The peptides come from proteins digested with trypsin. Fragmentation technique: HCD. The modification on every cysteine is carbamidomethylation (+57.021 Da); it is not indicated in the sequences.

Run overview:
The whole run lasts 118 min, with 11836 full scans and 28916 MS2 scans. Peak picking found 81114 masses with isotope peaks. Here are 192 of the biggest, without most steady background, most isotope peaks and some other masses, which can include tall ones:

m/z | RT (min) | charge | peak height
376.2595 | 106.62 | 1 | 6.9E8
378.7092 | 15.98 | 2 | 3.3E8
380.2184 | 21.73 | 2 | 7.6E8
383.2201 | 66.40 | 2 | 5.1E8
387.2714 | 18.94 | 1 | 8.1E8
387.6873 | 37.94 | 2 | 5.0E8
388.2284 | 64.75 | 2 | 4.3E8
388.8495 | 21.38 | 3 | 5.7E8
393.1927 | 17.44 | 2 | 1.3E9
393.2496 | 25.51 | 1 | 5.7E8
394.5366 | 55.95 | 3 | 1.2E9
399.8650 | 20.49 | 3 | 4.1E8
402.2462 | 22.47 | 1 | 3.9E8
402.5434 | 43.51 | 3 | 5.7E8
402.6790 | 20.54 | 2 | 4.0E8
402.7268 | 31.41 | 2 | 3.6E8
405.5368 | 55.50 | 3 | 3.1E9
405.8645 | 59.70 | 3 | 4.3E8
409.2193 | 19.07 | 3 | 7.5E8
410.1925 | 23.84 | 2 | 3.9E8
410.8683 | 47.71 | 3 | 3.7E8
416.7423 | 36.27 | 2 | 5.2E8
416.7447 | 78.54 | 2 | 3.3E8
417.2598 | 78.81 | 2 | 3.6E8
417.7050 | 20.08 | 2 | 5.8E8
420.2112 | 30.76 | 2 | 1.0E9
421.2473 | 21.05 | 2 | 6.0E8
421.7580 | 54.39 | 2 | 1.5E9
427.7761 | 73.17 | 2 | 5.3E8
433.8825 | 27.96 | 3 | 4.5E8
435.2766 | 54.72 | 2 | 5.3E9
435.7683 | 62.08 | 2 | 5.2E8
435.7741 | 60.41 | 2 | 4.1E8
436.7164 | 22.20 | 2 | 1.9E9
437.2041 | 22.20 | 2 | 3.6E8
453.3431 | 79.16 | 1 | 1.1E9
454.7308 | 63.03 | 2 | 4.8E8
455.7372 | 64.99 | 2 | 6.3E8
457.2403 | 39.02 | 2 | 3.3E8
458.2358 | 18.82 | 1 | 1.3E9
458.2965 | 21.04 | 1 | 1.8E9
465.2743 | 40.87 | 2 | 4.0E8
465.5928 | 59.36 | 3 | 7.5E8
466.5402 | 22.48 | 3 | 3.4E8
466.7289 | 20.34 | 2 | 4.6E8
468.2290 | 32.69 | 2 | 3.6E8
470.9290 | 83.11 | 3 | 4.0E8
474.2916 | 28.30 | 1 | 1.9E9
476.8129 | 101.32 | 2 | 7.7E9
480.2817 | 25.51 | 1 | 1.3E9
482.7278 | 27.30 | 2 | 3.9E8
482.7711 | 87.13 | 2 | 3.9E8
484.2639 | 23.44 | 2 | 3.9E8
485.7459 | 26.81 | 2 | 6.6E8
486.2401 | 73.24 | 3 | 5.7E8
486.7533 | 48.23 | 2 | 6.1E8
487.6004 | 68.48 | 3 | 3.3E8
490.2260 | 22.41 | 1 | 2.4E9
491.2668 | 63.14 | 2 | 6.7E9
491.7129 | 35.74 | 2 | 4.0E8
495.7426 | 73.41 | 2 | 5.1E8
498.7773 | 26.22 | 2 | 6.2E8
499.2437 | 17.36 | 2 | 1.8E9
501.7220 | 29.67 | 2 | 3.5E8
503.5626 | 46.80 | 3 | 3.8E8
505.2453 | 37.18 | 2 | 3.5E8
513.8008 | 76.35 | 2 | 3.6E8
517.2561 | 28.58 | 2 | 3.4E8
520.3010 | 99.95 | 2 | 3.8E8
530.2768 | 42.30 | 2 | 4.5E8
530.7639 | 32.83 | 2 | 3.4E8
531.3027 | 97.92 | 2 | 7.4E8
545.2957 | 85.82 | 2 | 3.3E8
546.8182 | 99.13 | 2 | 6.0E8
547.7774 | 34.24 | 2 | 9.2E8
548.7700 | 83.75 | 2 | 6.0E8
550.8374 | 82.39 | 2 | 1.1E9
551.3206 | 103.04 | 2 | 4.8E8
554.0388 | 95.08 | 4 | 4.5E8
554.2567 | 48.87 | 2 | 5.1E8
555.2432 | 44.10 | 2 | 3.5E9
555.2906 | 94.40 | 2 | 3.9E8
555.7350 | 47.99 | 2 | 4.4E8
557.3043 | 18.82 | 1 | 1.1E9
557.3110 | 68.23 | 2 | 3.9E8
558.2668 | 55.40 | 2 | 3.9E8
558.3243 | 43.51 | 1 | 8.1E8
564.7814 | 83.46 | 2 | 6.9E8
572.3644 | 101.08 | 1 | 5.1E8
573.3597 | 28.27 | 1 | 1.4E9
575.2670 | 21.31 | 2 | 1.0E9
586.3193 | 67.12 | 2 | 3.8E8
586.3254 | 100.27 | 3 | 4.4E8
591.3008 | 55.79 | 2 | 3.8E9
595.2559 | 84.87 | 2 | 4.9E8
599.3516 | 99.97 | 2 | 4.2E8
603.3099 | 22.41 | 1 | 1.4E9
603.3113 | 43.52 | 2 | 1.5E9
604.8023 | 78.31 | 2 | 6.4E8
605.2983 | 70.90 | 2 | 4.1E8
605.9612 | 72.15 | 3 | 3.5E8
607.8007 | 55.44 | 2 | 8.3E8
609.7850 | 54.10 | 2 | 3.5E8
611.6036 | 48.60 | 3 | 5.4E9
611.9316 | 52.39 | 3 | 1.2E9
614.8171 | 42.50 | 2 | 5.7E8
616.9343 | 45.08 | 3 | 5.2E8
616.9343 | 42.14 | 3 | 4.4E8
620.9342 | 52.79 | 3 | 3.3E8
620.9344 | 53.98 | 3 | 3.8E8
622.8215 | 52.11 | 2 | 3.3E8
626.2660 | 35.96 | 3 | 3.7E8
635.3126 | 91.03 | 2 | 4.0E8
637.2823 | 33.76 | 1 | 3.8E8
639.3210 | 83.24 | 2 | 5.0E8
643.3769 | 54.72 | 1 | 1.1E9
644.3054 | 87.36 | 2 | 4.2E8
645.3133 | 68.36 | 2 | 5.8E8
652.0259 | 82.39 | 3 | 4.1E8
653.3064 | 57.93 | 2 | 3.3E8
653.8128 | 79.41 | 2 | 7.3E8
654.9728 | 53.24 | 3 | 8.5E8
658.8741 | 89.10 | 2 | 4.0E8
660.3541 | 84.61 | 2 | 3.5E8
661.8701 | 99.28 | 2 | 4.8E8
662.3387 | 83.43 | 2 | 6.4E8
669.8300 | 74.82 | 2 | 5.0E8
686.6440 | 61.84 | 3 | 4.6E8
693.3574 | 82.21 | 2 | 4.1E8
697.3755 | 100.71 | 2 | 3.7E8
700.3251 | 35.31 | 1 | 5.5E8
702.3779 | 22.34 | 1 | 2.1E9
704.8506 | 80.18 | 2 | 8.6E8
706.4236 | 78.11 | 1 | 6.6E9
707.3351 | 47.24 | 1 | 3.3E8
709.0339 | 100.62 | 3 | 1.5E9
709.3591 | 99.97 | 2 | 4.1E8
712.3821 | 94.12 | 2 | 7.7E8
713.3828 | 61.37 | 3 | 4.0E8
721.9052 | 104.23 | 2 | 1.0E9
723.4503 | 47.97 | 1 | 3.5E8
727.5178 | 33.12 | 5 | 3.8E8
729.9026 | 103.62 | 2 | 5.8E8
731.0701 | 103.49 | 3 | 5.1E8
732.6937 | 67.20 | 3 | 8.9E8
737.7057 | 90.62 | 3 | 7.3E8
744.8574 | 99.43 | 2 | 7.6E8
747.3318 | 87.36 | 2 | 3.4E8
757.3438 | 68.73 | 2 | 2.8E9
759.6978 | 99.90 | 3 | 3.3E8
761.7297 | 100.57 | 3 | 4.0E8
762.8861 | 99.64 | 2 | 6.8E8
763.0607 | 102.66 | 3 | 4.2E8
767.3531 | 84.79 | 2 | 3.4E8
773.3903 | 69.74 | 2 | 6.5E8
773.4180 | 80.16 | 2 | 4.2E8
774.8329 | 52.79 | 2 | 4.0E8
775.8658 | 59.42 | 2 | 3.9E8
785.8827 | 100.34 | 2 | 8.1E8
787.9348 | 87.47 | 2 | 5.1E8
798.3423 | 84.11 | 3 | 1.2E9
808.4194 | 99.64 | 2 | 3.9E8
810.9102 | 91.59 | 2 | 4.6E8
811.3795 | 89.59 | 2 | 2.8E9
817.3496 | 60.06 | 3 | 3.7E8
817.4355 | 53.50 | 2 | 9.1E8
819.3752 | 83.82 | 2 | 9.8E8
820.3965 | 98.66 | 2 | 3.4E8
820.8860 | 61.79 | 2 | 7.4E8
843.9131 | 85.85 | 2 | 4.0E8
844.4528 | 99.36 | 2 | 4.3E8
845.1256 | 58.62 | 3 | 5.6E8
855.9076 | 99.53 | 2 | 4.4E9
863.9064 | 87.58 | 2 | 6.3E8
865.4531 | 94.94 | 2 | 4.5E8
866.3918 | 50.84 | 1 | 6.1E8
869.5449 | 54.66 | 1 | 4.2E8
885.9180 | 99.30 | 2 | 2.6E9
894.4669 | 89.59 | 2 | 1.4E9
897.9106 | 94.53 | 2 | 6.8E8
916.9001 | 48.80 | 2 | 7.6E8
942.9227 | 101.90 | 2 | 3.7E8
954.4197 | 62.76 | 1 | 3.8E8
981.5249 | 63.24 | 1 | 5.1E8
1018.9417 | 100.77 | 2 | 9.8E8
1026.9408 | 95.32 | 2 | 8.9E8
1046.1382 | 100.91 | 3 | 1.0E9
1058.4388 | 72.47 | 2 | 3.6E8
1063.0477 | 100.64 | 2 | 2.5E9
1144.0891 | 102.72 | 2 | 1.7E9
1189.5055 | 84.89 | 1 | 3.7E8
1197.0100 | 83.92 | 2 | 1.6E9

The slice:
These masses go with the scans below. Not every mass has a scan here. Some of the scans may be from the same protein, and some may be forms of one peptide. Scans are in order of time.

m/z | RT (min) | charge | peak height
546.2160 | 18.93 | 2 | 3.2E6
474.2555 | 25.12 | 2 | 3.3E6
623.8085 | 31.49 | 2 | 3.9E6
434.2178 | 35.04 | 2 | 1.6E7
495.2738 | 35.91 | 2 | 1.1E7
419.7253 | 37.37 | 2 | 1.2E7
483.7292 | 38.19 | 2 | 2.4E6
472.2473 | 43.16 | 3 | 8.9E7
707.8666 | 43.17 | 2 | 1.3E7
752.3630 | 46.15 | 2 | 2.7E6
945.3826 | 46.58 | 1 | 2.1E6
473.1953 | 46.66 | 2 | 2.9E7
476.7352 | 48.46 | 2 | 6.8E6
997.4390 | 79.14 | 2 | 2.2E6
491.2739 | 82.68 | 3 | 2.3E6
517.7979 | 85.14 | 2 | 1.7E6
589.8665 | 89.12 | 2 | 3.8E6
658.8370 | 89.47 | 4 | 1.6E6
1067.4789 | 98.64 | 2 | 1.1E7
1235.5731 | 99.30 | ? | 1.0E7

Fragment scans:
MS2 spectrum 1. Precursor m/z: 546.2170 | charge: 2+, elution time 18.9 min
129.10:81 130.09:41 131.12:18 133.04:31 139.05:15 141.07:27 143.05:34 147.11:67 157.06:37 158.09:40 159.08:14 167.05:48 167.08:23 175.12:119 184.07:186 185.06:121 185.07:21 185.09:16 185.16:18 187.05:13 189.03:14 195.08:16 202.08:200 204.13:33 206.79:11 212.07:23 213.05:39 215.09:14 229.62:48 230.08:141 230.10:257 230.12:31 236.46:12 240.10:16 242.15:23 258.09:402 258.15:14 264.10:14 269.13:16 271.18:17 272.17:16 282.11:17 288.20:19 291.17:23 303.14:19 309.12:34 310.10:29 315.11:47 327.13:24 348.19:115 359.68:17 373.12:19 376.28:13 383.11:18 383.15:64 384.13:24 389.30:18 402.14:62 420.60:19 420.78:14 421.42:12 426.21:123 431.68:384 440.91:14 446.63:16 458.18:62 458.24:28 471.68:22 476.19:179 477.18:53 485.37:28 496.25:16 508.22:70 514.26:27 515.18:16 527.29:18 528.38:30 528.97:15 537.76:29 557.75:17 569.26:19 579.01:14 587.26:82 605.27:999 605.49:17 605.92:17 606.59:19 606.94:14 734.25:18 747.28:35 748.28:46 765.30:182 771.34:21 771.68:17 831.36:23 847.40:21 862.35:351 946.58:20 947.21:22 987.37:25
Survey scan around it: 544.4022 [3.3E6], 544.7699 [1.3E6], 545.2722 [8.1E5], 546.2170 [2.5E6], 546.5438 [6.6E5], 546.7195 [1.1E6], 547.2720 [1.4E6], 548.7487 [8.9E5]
Ions assigned: 129.10 is y(1)-H2O | 130.09 is y(1)-NH3 | 133.04 is Imm-C(cam) | 147.11 is y(1) | 202.08 is a(2) | 204.13 is y(2) | 212.07 is b(2)-H2O | 213.05 is b(2)-NH3 | 230.08 is b(2) | 230.10 is int PC-CO | 258.09 is int PC | 291.17 is y(3) | 303.14 is y(6)++ | 309.12 is b(3)-H2O | 310.10 is b(3)-NH3 | 315.11 is int PCG | 327.13 is b(3) | 348.19 is y(4) | 373.12 is int DPC | 383.15 is y(7)++ | 402.14 is int PCGS | 431.68 is y(8)++ | 508.22 is y(5) | 515.18 is int PCPC | 587.26 is y(6)-H2O | 605.27 is y(6) | 747.28 is y(7)-H2O | 748.28 is y(7)-NH3 | 765.30 is y(7) | 862.35 is y(8)
Assignment: NDPCPCGSGK
Probability: 0.99
Other candidates: -

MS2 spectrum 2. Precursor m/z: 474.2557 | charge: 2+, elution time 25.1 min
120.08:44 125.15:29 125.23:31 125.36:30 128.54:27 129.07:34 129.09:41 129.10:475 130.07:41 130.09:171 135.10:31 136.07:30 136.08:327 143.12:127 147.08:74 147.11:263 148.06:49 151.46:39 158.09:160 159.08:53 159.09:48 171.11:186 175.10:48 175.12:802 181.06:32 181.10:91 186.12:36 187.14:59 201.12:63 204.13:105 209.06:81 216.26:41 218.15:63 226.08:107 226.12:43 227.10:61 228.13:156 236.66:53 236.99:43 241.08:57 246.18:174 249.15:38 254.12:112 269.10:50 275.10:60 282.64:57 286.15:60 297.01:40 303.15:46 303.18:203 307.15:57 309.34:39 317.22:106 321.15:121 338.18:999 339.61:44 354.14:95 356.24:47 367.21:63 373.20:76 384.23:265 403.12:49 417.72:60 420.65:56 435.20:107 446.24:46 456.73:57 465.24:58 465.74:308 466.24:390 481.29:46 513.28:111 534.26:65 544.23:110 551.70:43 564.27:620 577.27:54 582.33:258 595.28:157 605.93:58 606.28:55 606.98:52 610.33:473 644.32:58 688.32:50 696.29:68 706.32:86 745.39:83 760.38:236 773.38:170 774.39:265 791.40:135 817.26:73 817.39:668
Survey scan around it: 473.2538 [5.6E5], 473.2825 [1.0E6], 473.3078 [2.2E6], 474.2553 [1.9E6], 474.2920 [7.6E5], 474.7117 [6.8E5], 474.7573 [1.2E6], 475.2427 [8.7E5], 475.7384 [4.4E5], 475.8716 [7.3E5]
Ions assigned: 136.08 is Imm-Y | 143.12 is a(2) | 158.09 is y(1)-NH3 | 171.11 is b(2) | 175.12 is y(1) | 227.10 is int PE | 228.13 is b(3) | 282.64 is y(4)++ | 321.15 is y(2)-NH3 | 338.18 is y(2) | 356.24 is a(4) | 367.21 is b(4)-NH3 | 384.23 is b(4) | 417.72 is y(7)++ | 465.74 is precursor-NH3++ | 481.29 is b(5) | 564.27 is y(4) | 582.33 is a(6) | 610.33 is b(6) | 760.38 is y(6)-NH3 | 817.39 is y(7)-NH3
Assignment: LGGRPEYR
Probability: 0.99
Other candidates: -

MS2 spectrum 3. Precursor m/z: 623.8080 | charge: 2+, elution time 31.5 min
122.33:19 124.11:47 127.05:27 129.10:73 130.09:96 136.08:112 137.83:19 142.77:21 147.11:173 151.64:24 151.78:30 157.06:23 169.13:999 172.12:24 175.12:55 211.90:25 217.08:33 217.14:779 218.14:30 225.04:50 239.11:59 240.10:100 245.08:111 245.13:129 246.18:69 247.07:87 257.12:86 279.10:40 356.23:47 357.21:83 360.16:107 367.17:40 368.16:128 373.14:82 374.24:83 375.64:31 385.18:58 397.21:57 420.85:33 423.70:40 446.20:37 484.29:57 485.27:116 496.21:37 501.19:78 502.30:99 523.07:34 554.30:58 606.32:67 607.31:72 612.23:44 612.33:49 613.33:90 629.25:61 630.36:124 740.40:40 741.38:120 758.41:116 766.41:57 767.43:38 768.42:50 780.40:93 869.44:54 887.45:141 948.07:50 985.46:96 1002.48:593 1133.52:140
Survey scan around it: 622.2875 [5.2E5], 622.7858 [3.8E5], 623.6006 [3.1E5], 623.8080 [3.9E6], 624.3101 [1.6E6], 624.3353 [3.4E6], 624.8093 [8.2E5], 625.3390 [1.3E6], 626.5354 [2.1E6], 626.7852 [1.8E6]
Ions assigned: 129.10 is y(1)-H2O | 130.09 is y(1)-NH3 | 147.11 is y(1) | 217.08 is int DE-CO | 217.14 is a(2) | 218.14 is a(2) 13C | 245.08 is int DE | 245.13 is b(2) | 246.18 is y(2) | 247.07 is int MD | 257.12 is int QQ | 356.23 is y(3)-H2O | 357.21 is y(3)-NH3 | 360.16 is b(3) | 373.14 is int DEQ | 374.24 is y(3) | 385.18 is int QQQ | 484.29 is y(4)-H2O | 485.27 is y(4)-NH3 | 501.19 is int DEQQ | 502.30 is y(4) | 613.33 is y(5)-NH3 | 630.36 is y(5) | 741.38 is y(6)-NH3 | 758.41 is y(6) | 869.44 is y(7)-H2O | 887.45 is y(7) | 985.46 is y(8)-NH3 | 1002.48 is y(8) | 1133.52 is y(9)
Assignment: IMDEQQQQVK
Probability: 0.99
Other candidates: -

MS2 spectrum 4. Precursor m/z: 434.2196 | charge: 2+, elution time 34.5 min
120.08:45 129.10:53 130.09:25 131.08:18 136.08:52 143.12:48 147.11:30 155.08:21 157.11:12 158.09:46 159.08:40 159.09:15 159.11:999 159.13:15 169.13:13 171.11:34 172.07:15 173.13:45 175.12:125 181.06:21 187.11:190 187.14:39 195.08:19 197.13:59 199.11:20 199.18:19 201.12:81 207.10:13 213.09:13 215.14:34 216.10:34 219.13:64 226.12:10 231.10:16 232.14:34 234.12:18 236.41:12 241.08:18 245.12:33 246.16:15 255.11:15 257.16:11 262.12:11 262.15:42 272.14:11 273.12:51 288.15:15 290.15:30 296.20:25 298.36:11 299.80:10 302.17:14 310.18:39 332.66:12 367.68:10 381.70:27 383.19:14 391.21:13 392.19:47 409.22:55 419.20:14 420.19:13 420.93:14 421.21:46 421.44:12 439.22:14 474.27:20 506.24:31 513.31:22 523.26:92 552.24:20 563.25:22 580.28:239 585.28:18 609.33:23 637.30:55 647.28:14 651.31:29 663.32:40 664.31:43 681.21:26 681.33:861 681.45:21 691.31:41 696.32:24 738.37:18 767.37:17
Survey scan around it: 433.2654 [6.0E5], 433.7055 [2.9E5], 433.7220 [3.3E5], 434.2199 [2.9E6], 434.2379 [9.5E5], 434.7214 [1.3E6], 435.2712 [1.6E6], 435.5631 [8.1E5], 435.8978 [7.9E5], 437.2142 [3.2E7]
Ions assigned: 120.08 is Imm-F | 131.08 is int TG-CO | 157.11 is y(1)-H2O | 158.09 is y(1)-NH3 | 159.08 is int TG | 159.11 is a(2) | 172.07 is int GN | 173.13 is int VT-CO | 175.12 is y(1) | 187.11 is b(2) | 201.12 is int VT | 234.12 is int NF-CO | 245.12 is y(2)-NH3 | 255.11 is int TGN-H2O | 262.12 is int NF | 262.15 is y(2) | 273.12 is int TGN | 288.15 is b(3) | 332.66 is y(6)-NH3++ | 381.70 is y(7)-H2O++ | 391.21 is y(3)-H2O | 392.19 is y(3)-NH3 | 409.22 is y(3) | 420.19 is int TGNF | 506.24 is y(4)-NH3 | 523.26 is y(4) | 563.25 is y(5)-NH3 | 580.28 is y(5) | 663.32 is y(6)-H2O | 664.31 is y(6)-NH3 | 681.33 is y(6)
Assignment: SVTGNFSR
Probability: 0.99
Other candidates: -

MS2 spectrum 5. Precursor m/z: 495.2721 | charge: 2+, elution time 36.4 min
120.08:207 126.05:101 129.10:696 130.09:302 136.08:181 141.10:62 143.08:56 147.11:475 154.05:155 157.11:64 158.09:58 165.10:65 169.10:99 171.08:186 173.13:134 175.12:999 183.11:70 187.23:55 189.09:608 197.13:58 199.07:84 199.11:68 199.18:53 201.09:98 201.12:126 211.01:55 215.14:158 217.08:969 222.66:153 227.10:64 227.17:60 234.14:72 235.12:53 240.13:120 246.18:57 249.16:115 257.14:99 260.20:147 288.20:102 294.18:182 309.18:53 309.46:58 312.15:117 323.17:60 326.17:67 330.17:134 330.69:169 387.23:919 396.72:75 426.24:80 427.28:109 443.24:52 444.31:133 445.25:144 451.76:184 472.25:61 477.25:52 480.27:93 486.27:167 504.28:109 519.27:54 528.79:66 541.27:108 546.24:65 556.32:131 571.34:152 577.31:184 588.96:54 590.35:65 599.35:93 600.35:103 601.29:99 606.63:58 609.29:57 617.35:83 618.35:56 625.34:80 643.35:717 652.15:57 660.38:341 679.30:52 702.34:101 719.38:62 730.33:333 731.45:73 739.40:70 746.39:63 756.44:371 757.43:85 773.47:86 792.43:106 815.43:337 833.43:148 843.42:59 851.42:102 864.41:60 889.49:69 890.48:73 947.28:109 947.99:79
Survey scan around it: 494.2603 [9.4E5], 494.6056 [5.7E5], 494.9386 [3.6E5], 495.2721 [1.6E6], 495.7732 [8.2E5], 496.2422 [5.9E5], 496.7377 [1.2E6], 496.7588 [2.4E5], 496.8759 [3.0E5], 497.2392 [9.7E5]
Ions assigned: 157.11 is y(1)-H2O | 158.09 is y(1)-NH3 | 173.13 is int IS-CO | 175.12 is y(1) | 183.11 is int IS-H2O | 189.09 is a(2) | 199.07 is b(2)-H2O | 201.12 is int IS | 217.08 is b(2) | 312.15 is b(3)-H2O | 330.17 is b(3) | 330.69 is y(5)++ | 387.23 is y(6)++ | 427.28 is y(3)-NH3 | 444.31 is y(3) | 451.76 is y(7)++ | 486.27 is precursor-H2O++ | 546.24 is b(5) | 556.32 is y(4)-NH3 | 643.35 is y(5)-NH3 | 660.38 is y(5) | 756.44 is y(6)-NH3 | 773.47 is y(6) | 815.43 is b(7)
Assignment: SEISELRR
Probability: 0.60
Other candidates: -

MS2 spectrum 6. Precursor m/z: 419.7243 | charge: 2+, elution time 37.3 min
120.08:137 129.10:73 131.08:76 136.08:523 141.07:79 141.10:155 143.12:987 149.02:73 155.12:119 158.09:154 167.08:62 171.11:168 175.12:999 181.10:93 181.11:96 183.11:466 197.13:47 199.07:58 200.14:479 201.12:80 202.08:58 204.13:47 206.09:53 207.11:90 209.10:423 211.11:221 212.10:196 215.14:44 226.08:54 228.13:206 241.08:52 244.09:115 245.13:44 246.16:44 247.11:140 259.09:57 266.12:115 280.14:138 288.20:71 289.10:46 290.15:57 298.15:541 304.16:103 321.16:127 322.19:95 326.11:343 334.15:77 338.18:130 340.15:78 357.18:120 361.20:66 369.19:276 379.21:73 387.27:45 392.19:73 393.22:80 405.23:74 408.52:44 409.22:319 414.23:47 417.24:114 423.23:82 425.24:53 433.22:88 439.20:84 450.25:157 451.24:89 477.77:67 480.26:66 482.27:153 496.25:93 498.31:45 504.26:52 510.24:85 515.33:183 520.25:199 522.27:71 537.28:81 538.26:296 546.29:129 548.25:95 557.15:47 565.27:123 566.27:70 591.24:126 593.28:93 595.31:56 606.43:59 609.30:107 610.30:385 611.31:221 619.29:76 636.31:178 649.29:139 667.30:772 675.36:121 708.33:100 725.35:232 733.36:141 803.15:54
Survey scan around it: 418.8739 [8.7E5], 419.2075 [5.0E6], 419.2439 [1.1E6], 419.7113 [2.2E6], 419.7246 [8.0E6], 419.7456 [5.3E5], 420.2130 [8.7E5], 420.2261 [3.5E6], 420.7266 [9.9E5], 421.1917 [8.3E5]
Ions assigned: 200.14 is a(2) | 211.11 is b(2)-NH3 | 228.13 is b(2) | 280.14 is y(3)-H2O | 298.15 is y(3) | 340.15 is b(3)-NH3 | 357.18 is b(3) | 369.19 is y(4) | 482.27 is y(5) | 708.33 is y(7)-NH3 | 725.35 is y(7)
Assignment: INELAHAA
Probability: 0.98
Other candidates: -

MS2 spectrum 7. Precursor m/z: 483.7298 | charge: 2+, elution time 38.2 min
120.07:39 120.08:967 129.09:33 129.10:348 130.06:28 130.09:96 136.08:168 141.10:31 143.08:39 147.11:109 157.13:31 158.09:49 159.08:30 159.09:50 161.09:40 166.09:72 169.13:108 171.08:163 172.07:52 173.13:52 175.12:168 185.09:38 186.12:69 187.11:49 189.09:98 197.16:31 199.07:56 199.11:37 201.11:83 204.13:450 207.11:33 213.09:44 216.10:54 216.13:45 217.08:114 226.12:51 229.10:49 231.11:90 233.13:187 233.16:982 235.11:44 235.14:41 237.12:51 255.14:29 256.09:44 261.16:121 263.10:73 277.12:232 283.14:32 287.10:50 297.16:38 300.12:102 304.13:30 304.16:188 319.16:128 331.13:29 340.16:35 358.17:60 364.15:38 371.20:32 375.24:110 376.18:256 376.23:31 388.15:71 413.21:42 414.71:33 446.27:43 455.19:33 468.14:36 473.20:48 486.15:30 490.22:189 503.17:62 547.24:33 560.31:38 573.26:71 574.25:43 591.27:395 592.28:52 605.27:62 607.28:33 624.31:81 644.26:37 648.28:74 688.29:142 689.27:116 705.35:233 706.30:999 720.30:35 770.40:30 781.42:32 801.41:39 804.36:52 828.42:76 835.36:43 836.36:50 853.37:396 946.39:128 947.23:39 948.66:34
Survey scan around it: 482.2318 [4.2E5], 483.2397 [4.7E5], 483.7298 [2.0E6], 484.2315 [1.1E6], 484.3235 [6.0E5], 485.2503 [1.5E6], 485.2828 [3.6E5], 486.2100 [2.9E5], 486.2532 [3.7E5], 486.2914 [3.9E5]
Ions assigned: 120.08 is Imm-F | 129.10 is y(1)-H2O | 130.09 is y(1)-NH3 | 147.11 is y(1) | 172.07 is int NG | 186.12 is y(2)-H2O | 187.11 is y(2)-NH3 | 189.09 is int DT-CO | 199.07 is int DT-H2O | 204.13 is y(2) | 216.10 is int TN | 217.08 is int DT | 233.16 is a(2) | 235.11 is int FD-CO | 261.16 is b(2) | 263.10 is int FD | 287.10 is int NGD | 319.16 is y(3) | 331.13 is int DTN | 358.17 is b(3)-H2O | 364.15 is int FDT | 376.18 is b(3) | 388.15 is int DTNG | 473.20 is y(5)-NH3 | 490.22 is y(5) | 573.26 is b(5)-H2O | 574.25 is b(5)-NH3 | 591.27 is b(5) | 688.29 is y(7)-H2O | 689.27 is y(7)-NH3 | 706.30 is y(7) | 835.36 is y(8)-H2O | 853.37 is y(8)
Assignment: IFDTNGDGK
Probability: 0.99
Other candidates: -

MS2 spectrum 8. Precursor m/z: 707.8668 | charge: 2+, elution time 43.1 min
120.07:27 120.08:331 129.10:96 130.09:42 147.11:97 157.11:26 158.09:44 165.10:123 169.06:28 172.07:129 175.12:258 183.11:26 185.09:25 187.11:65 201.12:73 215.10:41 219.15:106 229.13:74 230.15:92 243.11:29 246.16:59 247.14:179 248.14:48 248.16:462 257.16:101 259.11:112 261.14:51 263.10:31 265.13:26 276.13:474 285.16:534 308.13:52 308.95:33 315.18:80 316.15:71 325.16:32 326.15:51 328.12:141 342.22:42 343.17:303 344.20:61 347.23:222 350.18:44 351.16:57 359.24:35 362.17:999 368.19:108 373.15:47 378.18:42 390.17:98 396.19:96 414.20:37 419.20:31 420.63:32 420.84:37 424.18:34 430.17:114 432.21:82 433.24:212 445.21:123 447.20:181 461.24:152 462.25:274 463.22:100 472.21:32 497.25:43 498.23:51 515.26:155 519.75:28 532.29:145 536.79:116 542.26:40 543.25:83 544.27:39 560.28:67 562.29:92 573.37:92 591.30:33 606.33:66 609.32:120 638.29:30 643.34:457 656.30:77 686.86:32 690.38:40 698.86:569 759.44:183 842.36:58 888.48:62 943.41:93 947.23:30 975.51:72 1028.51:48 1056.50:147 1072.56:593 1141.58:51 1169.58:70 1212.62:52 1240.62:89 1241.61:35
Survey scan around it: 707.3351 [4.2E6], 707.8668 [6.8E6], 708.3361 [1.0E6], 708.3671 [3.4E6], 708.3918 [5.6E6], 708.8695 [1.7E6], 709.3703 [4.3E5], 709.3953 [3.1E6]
Ions assigned: 157.11 is y(1)-H2O | 158.09 is y(1)-NH3 | 169.06 is b(2)-H2O | 175.12 is y(1) | 229.13 is y(2)-NH3 | 246.16 is y(2) | 315.18 is a(3) | 325.16 is b(3)-H2O | 326.15 is b(3)-NH3 | 342.22 is y(3)-NH3 | 343.17 is b(3) | 359.24 is y(3) | 472.21 is b(9)++ | 519.75 is b(10)-H2O++ | 536.79 is y(10)++ | 573.37 is y(5) | 606.33 is y(11)-NH3++ | 638.29 is b(6)-H2O | 643.34 is y(12)++ | 656.30 is b(6) | 698.86 is precursor-H2O++ | 759.44 is y(7) | 842.36 is b(8) | 888.48 is y(8) | 943.41 is b(9) | 975.51 is y(9) | 1056.50 is b(10) | 1072.56 is y(10) | 1141.58 is a(11) | 1169.58 is b(11) | 1212.62 is a(12) | 1240.62 is b(12)
Assignment: EGRPSEGETLIAR
Probability: 0.99
Other candidates: -

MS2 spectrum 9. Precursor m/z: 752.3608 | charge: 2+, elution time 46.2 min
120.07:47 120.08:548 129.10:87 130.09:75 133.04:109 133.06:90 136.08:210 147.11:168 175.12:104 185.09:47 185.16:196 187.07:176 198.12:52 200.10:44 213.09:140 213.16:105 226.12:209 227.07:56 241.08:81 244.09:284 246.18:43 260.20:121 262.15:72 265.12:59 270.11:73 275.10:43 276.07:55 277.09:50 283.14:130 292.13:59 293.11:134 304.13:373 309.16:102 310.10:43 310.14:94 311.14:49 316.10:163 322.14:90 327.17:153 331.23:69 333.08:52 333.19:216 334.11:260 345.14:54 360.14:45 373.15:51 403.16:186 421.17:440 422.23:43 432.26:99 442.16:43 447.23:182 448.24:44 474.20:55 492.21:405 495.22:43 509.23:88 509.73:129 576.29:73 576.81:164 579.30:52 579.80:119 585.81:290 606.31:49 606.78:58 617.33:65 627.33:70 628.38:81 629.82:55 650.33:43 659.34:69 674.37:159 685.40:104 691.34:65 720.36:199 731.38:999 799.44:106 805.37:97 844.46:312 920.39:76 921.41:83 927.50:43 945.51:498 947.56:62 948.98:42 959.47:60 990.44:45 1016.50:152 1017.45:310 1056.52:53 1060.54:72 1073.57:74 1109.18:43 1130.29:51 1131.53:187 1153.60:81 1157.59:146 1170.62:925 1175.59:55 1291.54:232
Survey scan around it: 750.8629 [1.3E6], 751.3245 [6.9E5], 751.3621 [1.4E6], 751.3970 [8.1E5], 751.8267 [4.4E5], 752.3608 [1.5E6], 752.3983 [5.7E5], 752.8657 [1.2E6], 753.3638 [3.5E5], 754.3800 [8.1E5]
Ions assigned: 175.12 is y(1) | 187.07 is b(2) | 262.15 is y(2) | 270.11 is b(3)-CH4SO | 309.16 is int PQT-H2O | 316.10 is b(3)-H2O | 327.17 is int PQT | 334.11 is b(3) | 447.23 is y(4) | 474.20 is int M[Oxidation]PQT | 495.22 is b(5)-CH4SO | 576.81 is y(12)-H2O++ | 585.81 is y(12)++ | 617.33 is y(6) | 627.33 is y(13)-CH4SO++ | 650.33 is y(13)-H2O++ | 659.34 is y(13)++ | 674.37 is y(7) | 720.36 is precursor-CH4SO++ | 731.38 is y(8) | 844.46 is y(9) | 927.50 is y(10)-H2O | 945.51 is y(10) | 1073.57 is y(11) | 1153.60 is y(12)-NH3 | 1170.62 is y(12)
Assignment: GEM[Oxidation]PQTIGGGIGQSR
Probability: 0.99
Other candidates: -
Another precursor seems to contribute: SSFYPDGGDQETAK/2 at m/z 751.33, with 147.11 is y(1) | 322.14 is b(3) | 576.29 is y(5) | 805.37 is y(8) | 920.39 is y(9) | 1017.45 is y(10)

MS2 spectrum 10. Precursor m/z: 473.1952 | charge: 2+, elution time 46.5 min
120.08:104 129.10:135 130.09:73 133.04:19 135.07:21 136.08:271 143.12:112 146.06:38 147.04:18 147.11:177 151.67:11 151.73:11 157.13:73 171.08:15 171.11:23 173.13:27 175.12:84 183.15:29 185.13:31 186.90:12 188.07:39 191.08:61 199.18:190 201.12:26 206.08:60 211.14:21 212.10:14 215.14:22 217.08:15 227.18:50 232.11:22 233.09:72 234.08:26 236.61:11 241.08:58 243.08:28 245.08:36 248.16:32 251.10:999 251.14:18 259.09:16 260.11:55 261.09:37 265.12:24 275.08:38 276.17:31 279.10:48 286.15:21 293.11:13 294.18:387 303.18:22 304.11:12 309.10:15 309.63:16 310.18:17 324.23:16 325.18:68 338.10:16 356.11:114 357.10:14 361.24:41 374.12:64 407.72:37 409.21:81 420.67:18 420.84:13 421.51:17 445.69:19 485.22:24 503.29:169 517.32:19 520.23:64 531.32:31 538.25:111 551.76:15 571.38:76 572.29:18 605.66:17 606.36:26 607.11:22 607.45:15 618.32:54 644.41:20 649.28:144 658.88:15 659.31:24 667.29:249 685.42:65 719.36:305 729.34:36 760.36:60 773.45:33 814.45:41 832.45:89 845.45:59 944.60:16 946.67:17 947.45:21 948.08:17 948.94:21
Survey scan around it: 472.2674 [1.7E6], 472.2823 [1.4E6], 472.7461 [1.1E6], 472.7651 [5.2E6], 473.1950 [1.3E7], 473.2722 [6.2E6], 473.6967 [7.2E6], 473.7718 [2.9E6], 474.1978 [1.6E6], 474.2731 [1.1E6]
Ions assigned: 120.08 is Imm-F | 129.10 is y(1)-H2O | 130.09 is y(1)-NH3 | 136.08 is Imm-Y | 147.11 is y(1) | 217.08 is int ED-CO | 241.08 is int EE-H2O | 245.08 is int ED | 251.10 is a(2) | 259.09 is int EE | 261.09 is b(2)-H2O | 265.12 is int YE-CO | 276.17 is y(2)-H2O | 279.10 is b(2) | 293.11 is int YE | 294.18 is y(2) | 356.11 is int EED-H2O | 374.12 is int EED | 409.21 is y(3) | 520.23 is y(4)-H2O | 538.25 is y(4) | 649.28 is y(5)-H2O | 667.29 is y(5)
Assignment: DYEEDFK
Probability: 0.99
Other candidates: -

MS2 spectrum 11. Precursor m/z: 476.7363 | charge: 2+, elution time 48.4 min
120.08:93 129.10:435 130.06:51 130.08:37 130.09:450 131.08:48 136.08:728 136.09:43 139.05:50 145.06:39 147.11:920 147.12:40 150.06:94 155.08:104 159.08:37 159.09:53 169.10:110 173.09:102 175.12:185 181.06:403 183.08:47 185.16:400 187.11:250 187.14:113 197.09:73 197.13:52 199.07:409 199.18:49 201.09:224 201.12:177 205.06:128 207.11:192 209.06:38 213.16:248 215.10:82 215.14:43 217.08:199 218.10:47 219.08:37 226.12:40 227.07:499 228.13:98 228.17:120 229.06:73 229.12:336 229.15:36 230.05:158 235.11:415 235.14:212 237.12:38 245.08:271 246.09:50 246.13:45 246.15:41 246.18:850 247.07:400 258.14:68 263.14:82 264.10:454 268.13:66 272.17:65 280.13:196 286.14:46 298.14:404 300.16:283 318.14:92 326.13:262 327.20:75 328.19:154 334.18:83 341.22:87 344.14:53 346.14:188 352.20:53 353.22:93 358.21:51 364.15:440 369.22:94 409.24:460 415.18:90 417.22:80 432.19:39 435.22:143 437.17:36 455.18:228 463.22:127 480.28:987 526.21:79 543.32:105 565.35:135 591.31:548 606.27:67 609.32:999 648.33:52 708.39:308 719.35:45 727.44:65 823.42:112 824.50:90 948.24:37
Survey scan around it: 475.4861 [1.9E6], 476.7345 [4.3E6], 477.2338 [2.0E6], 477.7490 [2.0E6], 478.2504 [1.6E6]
Ions assigned: 129.10 is y(1)-H2O | 130.09 is y(1)-NH3 | 136.08 is Imm-Y | 147.11 is y(1) | 217.08 is a(2) | 227.07 is b(2)-H2O | 228.17 is y(2)-H2O | 229.15 is y(2)-NH3 | 245.08 is b(2) | 246.18 is y(2) | 300.16 is int VQ[Deamidated]A | 326.13 is b(3)-H2O | 334.18 is int AYV | 344.14 is b(3) | 364.15 is int Q[Deamidated]AY | 409.24 is y(3) | 415.18 is int DVQ[Deamidated]A | 455.18 is b(4)-H2O | 463.22 is int VQ[Deamidated]AY | 480.28 is y(4) | 526.21 is b(5)-H2O | 609.32 is y(5) | 708.39 is y(6) | 823.42 is y(7)
Assignment: EDVQ[Deamidated]AYVK
Probability: 0.99
Other candidates: -

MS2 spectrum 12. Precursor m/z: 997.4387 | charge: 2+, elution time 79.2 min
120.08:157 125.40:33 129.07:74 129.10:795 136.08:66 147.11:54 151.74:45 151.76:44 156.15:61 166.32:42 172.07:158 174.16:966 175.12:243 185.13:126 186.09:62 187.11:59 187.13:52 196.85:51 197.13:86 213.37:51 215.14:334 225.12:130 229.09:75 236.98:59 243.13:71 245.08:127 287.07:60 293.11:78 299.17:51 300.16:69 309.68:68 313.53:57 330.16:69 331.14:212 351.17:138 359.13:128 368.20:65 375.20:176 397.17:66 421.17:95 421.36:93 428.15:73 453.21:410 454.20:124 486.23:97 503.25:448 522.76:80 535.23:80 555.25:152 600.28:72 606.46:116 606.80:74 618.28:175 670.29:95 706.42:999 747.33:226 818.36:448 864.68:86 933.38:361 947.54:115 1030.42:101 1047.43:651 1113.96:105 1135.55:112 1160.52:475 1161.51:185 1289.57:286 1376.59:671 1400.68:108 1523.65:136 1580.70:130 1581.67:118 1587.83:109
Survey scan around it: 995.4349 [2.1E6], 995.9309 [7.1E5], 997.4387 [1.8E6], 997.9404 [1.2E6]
Ions assigned: 120.08 is Imm-F | 172.07 is int GN | 175.12 is y(1) | 215.14 is a(2) | 225.12 is b(2)-H2O | 229.09 is int GNG | 243.13 is b(2) | 245.08 is int ED | 300.16 is b(3) | 330.16 is int SEL | 375.20 is y(3) | 397.17 is b(4)-NH3 | 421.17 is int GFSE | 453.21 is b(5)-H2O | 454.20 is b(5)-NH3 | 486.23 is y(4)-NH3 | 503.25 is y(4) | 600.28 is b(6)-H2O | 618.28 is b(6) | 747.33 is y(6) | 818.36 is y(7) | 933.38 is y(8) | 1030.42 is y(9)-NH3 | 1047.43 is y(9) | 1160.52 is y(10) | 1289.57 is y(11) | 1376.59 is b(13) | 1523.65 is y(13) | 1580.70 is y(14)
Assignment: EIGNGFSELNDAEDQAQ[Deamidated]R
Probability: 0.95
Other candidates: -

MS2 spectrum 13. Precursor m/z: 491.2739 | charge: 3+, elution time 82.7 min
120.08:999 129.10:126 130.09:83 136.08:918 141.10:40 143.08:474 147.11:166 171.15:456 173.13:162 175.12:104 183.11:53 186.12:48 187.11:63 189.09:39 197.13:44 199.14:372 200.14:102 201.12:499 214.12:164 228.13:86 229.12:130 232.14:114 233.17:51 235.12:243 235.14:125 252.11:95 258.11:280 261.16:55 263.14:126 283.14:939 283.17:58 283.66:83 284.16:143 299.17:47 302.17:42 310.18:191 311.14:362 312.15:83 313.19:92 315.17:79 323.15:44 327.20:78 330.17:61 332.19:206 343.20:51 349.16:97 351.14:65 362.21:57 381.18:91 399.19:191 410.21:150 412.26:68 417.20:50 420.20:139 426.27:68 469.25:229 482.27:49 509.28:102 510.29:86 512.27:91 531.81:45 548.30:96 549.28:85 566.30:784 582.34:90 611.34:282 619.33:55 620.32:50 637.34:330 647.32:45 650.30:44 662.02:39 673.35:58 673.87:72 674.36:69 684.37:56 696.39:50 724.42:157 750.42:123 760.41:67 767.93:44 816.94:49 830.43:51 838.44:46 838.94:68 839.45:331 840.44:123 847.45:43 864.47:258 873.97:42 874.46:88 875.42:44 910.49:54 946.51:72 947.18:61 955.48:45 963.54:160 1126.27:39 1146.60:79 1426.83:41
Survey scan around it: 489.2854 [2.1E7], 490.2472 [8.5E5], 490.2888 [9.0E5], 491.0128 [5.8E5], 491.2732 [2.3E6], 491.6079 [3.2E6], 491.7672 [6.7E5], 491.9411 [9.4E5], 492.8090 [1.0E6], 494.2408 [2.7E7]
Ions assigned: 120.08 is Imm-F | 129.10 is y(1)-H2O | 130.09 is y(1)-NH3 | 136.08 is Imm-Y | 147.11 is y(1) | 171.15 is int VV-CO | 186.12 is int VN-CO | 199.14 is int VV | 200.14 is y(2)-H2O | 201.12 is y(2)-NH3 | 214.12 is int VN | 228.13 is int NI | 235.12 is int PH | 235.14 is int YV-CO | 252.11 is int HN | 263.14 is int YV | 283.14 is a(2) | 283.66 is y(5)++ | 299.17 is int NIA | 311.14 is b(2) | 313.19 is int VVN | 315.17 is y(3)-NH3 | 323.15 is int HNA | 327.20 is int VNI | 332.19 is y(3) | 349.16 is int PHN | 362.21 is int YVV | 410.21 is b(3) | 412.26 is int VVVN | 420.20 is int APHN | 426.27 is int VVNI | 469.25 is y(4) | 482.27 is y(9)++ | 509.28 is b(4) | 531.81 is y(10)++ | 566.30 is y(5) | 620.32 is y(6)-NH3 | 637.34 is y(6) | 750.42 is y(7) | 864.47 is y(8) | 946.51 is y(9)-NH3 | 963.54 is y(9)
Assignment: FYVVVNIAPHNAK
Probability: 0.99
Other candidates: -

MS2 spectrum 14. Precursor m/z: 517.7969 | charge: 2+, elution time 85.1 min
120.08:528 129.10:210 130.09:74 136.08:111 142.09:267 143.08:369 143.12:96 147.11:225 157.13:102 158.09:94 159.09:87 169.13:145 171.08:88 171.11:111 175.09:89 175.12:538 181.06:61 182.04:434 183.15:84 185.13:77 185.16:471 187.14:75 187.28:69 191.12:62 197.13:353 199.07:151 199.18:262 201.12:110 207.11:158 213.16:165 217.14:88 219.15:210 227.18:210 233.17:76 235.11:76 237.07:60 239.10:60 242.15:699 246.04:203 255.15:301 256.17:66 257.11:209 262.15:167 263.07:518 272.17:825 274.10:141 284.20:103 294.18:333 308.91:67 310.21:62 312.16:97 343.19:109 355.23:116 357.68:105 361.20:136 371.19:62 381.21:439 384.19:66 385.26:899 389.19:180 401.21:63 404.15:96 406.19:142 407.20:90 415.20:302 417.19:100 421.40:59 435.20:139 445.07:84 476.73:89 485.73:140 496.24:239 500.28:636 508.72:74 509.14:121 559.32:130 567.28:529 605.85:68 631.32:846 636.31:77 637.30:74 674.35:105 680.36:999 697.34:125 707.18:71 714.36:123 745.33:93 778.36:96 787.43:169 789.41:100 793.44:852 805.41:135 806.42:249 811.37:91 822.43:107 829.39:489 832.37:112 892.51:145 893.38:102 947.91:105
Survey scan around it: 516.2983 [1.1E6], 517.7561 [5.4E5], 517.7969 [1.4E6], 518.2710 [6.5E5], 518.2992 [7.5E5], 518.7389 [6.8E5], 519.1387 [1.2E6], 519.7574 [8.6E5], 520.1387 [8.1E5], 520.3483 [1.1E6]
Ions assigned: 120.08 is Imm-F | 129.10 is y(1)-H2O | 130.09 is y(1)-NH3 | 143.08 is b(2) | 147.11 is y(1) | 242.15 is b(3) | 274.10 is int ADS | 284.20 is int AVL | 294.18 is y(2) | 355.23 is b(4) | 381.21 is y(3) | 496.24 is y(4) | 567.28 is y(5) | 680.36 is y(6) | 793.44 is y(7) | 892.51 is y(8)
Assignment: AAVLLADSFK
Probability: 0.99
Other candidates: -

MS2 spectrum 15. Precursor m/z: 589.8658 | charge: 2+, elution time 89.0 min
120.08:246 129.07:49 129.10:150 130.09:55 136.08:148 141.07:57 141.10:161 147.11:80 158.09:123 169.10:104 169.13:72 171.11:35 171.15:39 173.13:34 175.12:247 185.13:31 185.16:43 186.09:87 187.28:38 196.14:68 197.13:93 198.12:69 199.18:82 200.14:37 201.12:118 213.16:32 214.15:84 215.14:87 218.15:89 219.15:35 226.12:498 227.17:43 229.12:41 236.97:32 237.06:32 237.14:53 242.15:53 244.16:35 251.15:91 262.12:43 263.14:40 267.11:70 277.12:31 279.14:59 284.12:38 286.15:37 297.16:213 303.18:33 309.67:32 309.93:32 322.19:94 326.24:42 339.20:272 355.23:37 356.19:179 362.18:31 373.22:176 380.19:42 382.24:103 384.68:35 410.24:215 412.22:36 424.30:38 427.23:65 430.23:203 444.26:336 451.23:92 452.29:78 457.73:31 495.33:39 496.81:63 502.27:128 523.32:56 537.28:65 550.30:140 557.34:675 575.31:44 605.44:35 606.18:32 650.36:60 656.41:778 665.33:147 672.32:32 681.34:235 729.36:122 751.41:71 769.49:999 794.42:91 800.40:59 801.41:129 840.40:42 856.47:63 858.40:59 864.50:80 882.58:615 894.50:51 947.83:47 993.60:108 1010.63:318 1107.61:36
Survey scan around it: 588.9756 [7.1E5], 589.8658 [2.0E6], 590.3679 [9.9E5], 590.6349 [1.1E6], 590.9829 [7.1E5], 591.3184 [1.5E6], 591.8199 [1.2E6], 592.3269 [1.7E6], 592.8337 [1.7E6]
Ions assigned: 141.10 is a(2) | 158.09 is y(1)-NH3 | 169.10 is b(2) | 175.12 is y(1) | 185.13 is int LA | 185.16 is int LV-CO | 198.12 is int PQ-CO | 199.18 is int IL-CO | 213.16 is int LV | 214.15 is int QI-CO | 226.12 is int PQ | 227.17 is int IL | 242.15 is int QI | 279.14 is b(3)-H2O | 297.16 is b(3) | 326.24 is int ILV | 339.20 is int PQI | 355.23 is int QIL | 356.19 is y(3)-NH3 | 373.22 is y(3) | 382.24 is a(4) | 410.24 is b(4) | 427.23 is y(4)-NH3 | 444.26 is y(4) | 452.29 is int PQIL | 495.33 is a(5) | 496.81 is y(9)-H2O++ | 523.32 is b(5) | 557.34 is y(5) | 656.41 is y(6) | 769.49 is y(7) | 882.58 is y(8) | 993.60 is y(9)-NH3 | 1010.63 is y(9)
Assignment: APQILVLAPTR
Probability: 0.99
Other candidates: -

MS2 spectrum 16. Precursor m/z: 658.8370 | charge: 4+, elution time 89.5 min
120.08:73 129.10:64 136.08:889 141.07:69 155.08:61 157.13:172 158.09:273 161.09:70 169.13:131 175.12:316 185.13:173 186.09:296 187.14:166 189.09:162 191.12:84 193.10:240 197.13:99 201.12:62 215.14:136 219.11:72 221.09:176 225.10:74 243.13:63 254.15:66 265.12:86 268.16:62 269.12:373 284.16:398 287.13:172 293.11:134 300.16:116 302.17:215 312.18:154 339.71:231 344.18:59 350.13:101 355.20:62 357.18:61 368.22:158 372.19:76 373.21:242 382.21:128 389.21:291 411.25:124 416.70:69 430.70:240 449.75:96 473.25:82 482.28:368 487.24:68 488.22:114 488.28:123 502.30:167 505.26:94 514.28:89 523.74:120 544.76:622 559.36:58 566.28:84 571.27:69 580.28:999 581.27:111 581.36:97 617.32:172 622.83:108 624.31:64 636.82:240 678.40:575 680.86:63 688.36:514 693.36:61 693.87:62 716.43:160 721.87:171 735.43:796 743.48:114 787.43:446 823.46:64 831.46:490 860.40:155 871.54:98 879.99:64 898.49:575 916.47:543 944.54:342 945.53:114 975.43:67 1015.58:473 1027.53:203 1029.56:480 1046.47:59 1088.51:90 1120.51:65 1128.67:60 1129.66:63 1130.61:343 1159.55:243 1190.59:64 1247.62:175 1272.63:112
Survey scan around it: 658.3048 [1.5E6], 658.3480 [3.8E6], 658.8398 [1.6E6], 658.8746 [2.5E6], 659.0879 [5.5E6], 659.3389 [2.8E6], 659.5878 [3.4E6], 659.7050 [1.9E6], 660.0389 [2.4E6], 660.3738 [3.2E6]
Ions assigned: 136.08 is Imm-Y | 155.08 is int GP | 157.13 is a(2) | 158.09 is y(1)-NH3 | 169.13 is int PV-CO | 175.12 is y(1) | 185.13 is b(2) | 193.10 is int GY-CO | 197.13 is int PV | 215.14 is int Q[Deamidated]I-CO | 221.09 is int GY | 225.10 is int HS | 243.13 is int Q[Deamidated]I | 254.15 is int GPV | 265.12 is int YE-CO | 268.16 is int PVA | 293.11 is int YE | 300.16 is int IDA | 312.18 is y(2) | 339.71 is y(6)++ | 350.13 is int GYE | 357.18 is b(7)-H2O++ | 368.22 is y(7)++ | 411.25 is y(3) | 430.70 is b(8)++ | 449.75 is y(8)++ | 482.28 is y(4) | 487.24 is b(9)++ | 505.26 is y(9)-H2O++ | 544.76 is b(10)++ | 571.27 is b(11)-H2O++ | 580.28 is b(11)++ | 624.31 is y(11)++ | 636.82 is b(12)++ | 678.40 is y(6) | 680.86 is y(12)++ | 693.36 is b(13)++ | 693.87 is b(13)++ 13C | 721.87 is b(14)++ | 735.43 is y(7) | 860.40 is b(8) | 898.49 is y(8) | 1027.53 is y(9) | 1088.51 is b(10) | 1159.55 is b(11) | 1190.59 is y(10) | 1247.62 is y(11) | 1272.63 is b(12)
Assignment: IAGHHSQQ[Deamidated]IDAILGYEYGPVAVHR
Probability: 0.45
Other candidates: IAGHHSQ[Deamidated]QIDAILGYEYGPVAVHR (prob. 0.45)

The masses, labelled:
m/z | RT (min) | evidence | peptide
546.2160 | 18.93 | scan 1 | NDPCPCGSGK
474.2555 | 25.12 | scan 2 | LGGRPEYR
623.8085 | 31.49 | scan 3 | IMDEQQQQVK
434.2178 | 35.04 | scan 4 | SVTGNFSR
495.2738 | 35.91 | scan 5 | SEISELRR (uncertain)
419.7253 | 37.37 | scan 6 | INELAHAA
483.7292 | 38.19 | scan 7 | IFDTNGDGK
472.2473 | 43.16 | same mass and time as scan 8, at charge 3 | EGRPSEGETLIAR
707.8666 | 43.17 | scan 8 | EGRPSEGETLIAR
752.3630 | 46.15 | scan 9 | GEM[Oxidation]PQTIGGGIGQSR
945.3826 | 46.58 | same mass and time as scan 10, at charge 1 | DYEEDFK
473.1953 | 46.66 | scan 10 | DYEEDFK
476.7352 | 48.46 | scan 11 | EDVQ[Deamidated]AYVK
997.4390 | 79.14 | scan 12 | EIGNGFSELNDAEDQAQ[Deamidated]R
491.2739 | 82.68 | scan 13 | FYVVVNIAPHNAK
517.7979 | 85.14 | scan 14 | AAVLLADSFK
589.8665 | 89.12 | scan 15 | APQILVLAPTR
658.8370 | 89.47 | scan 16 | IAGHHSQQ[Deamidated]IDAILGYEYGPVAVHR (site uncertain)
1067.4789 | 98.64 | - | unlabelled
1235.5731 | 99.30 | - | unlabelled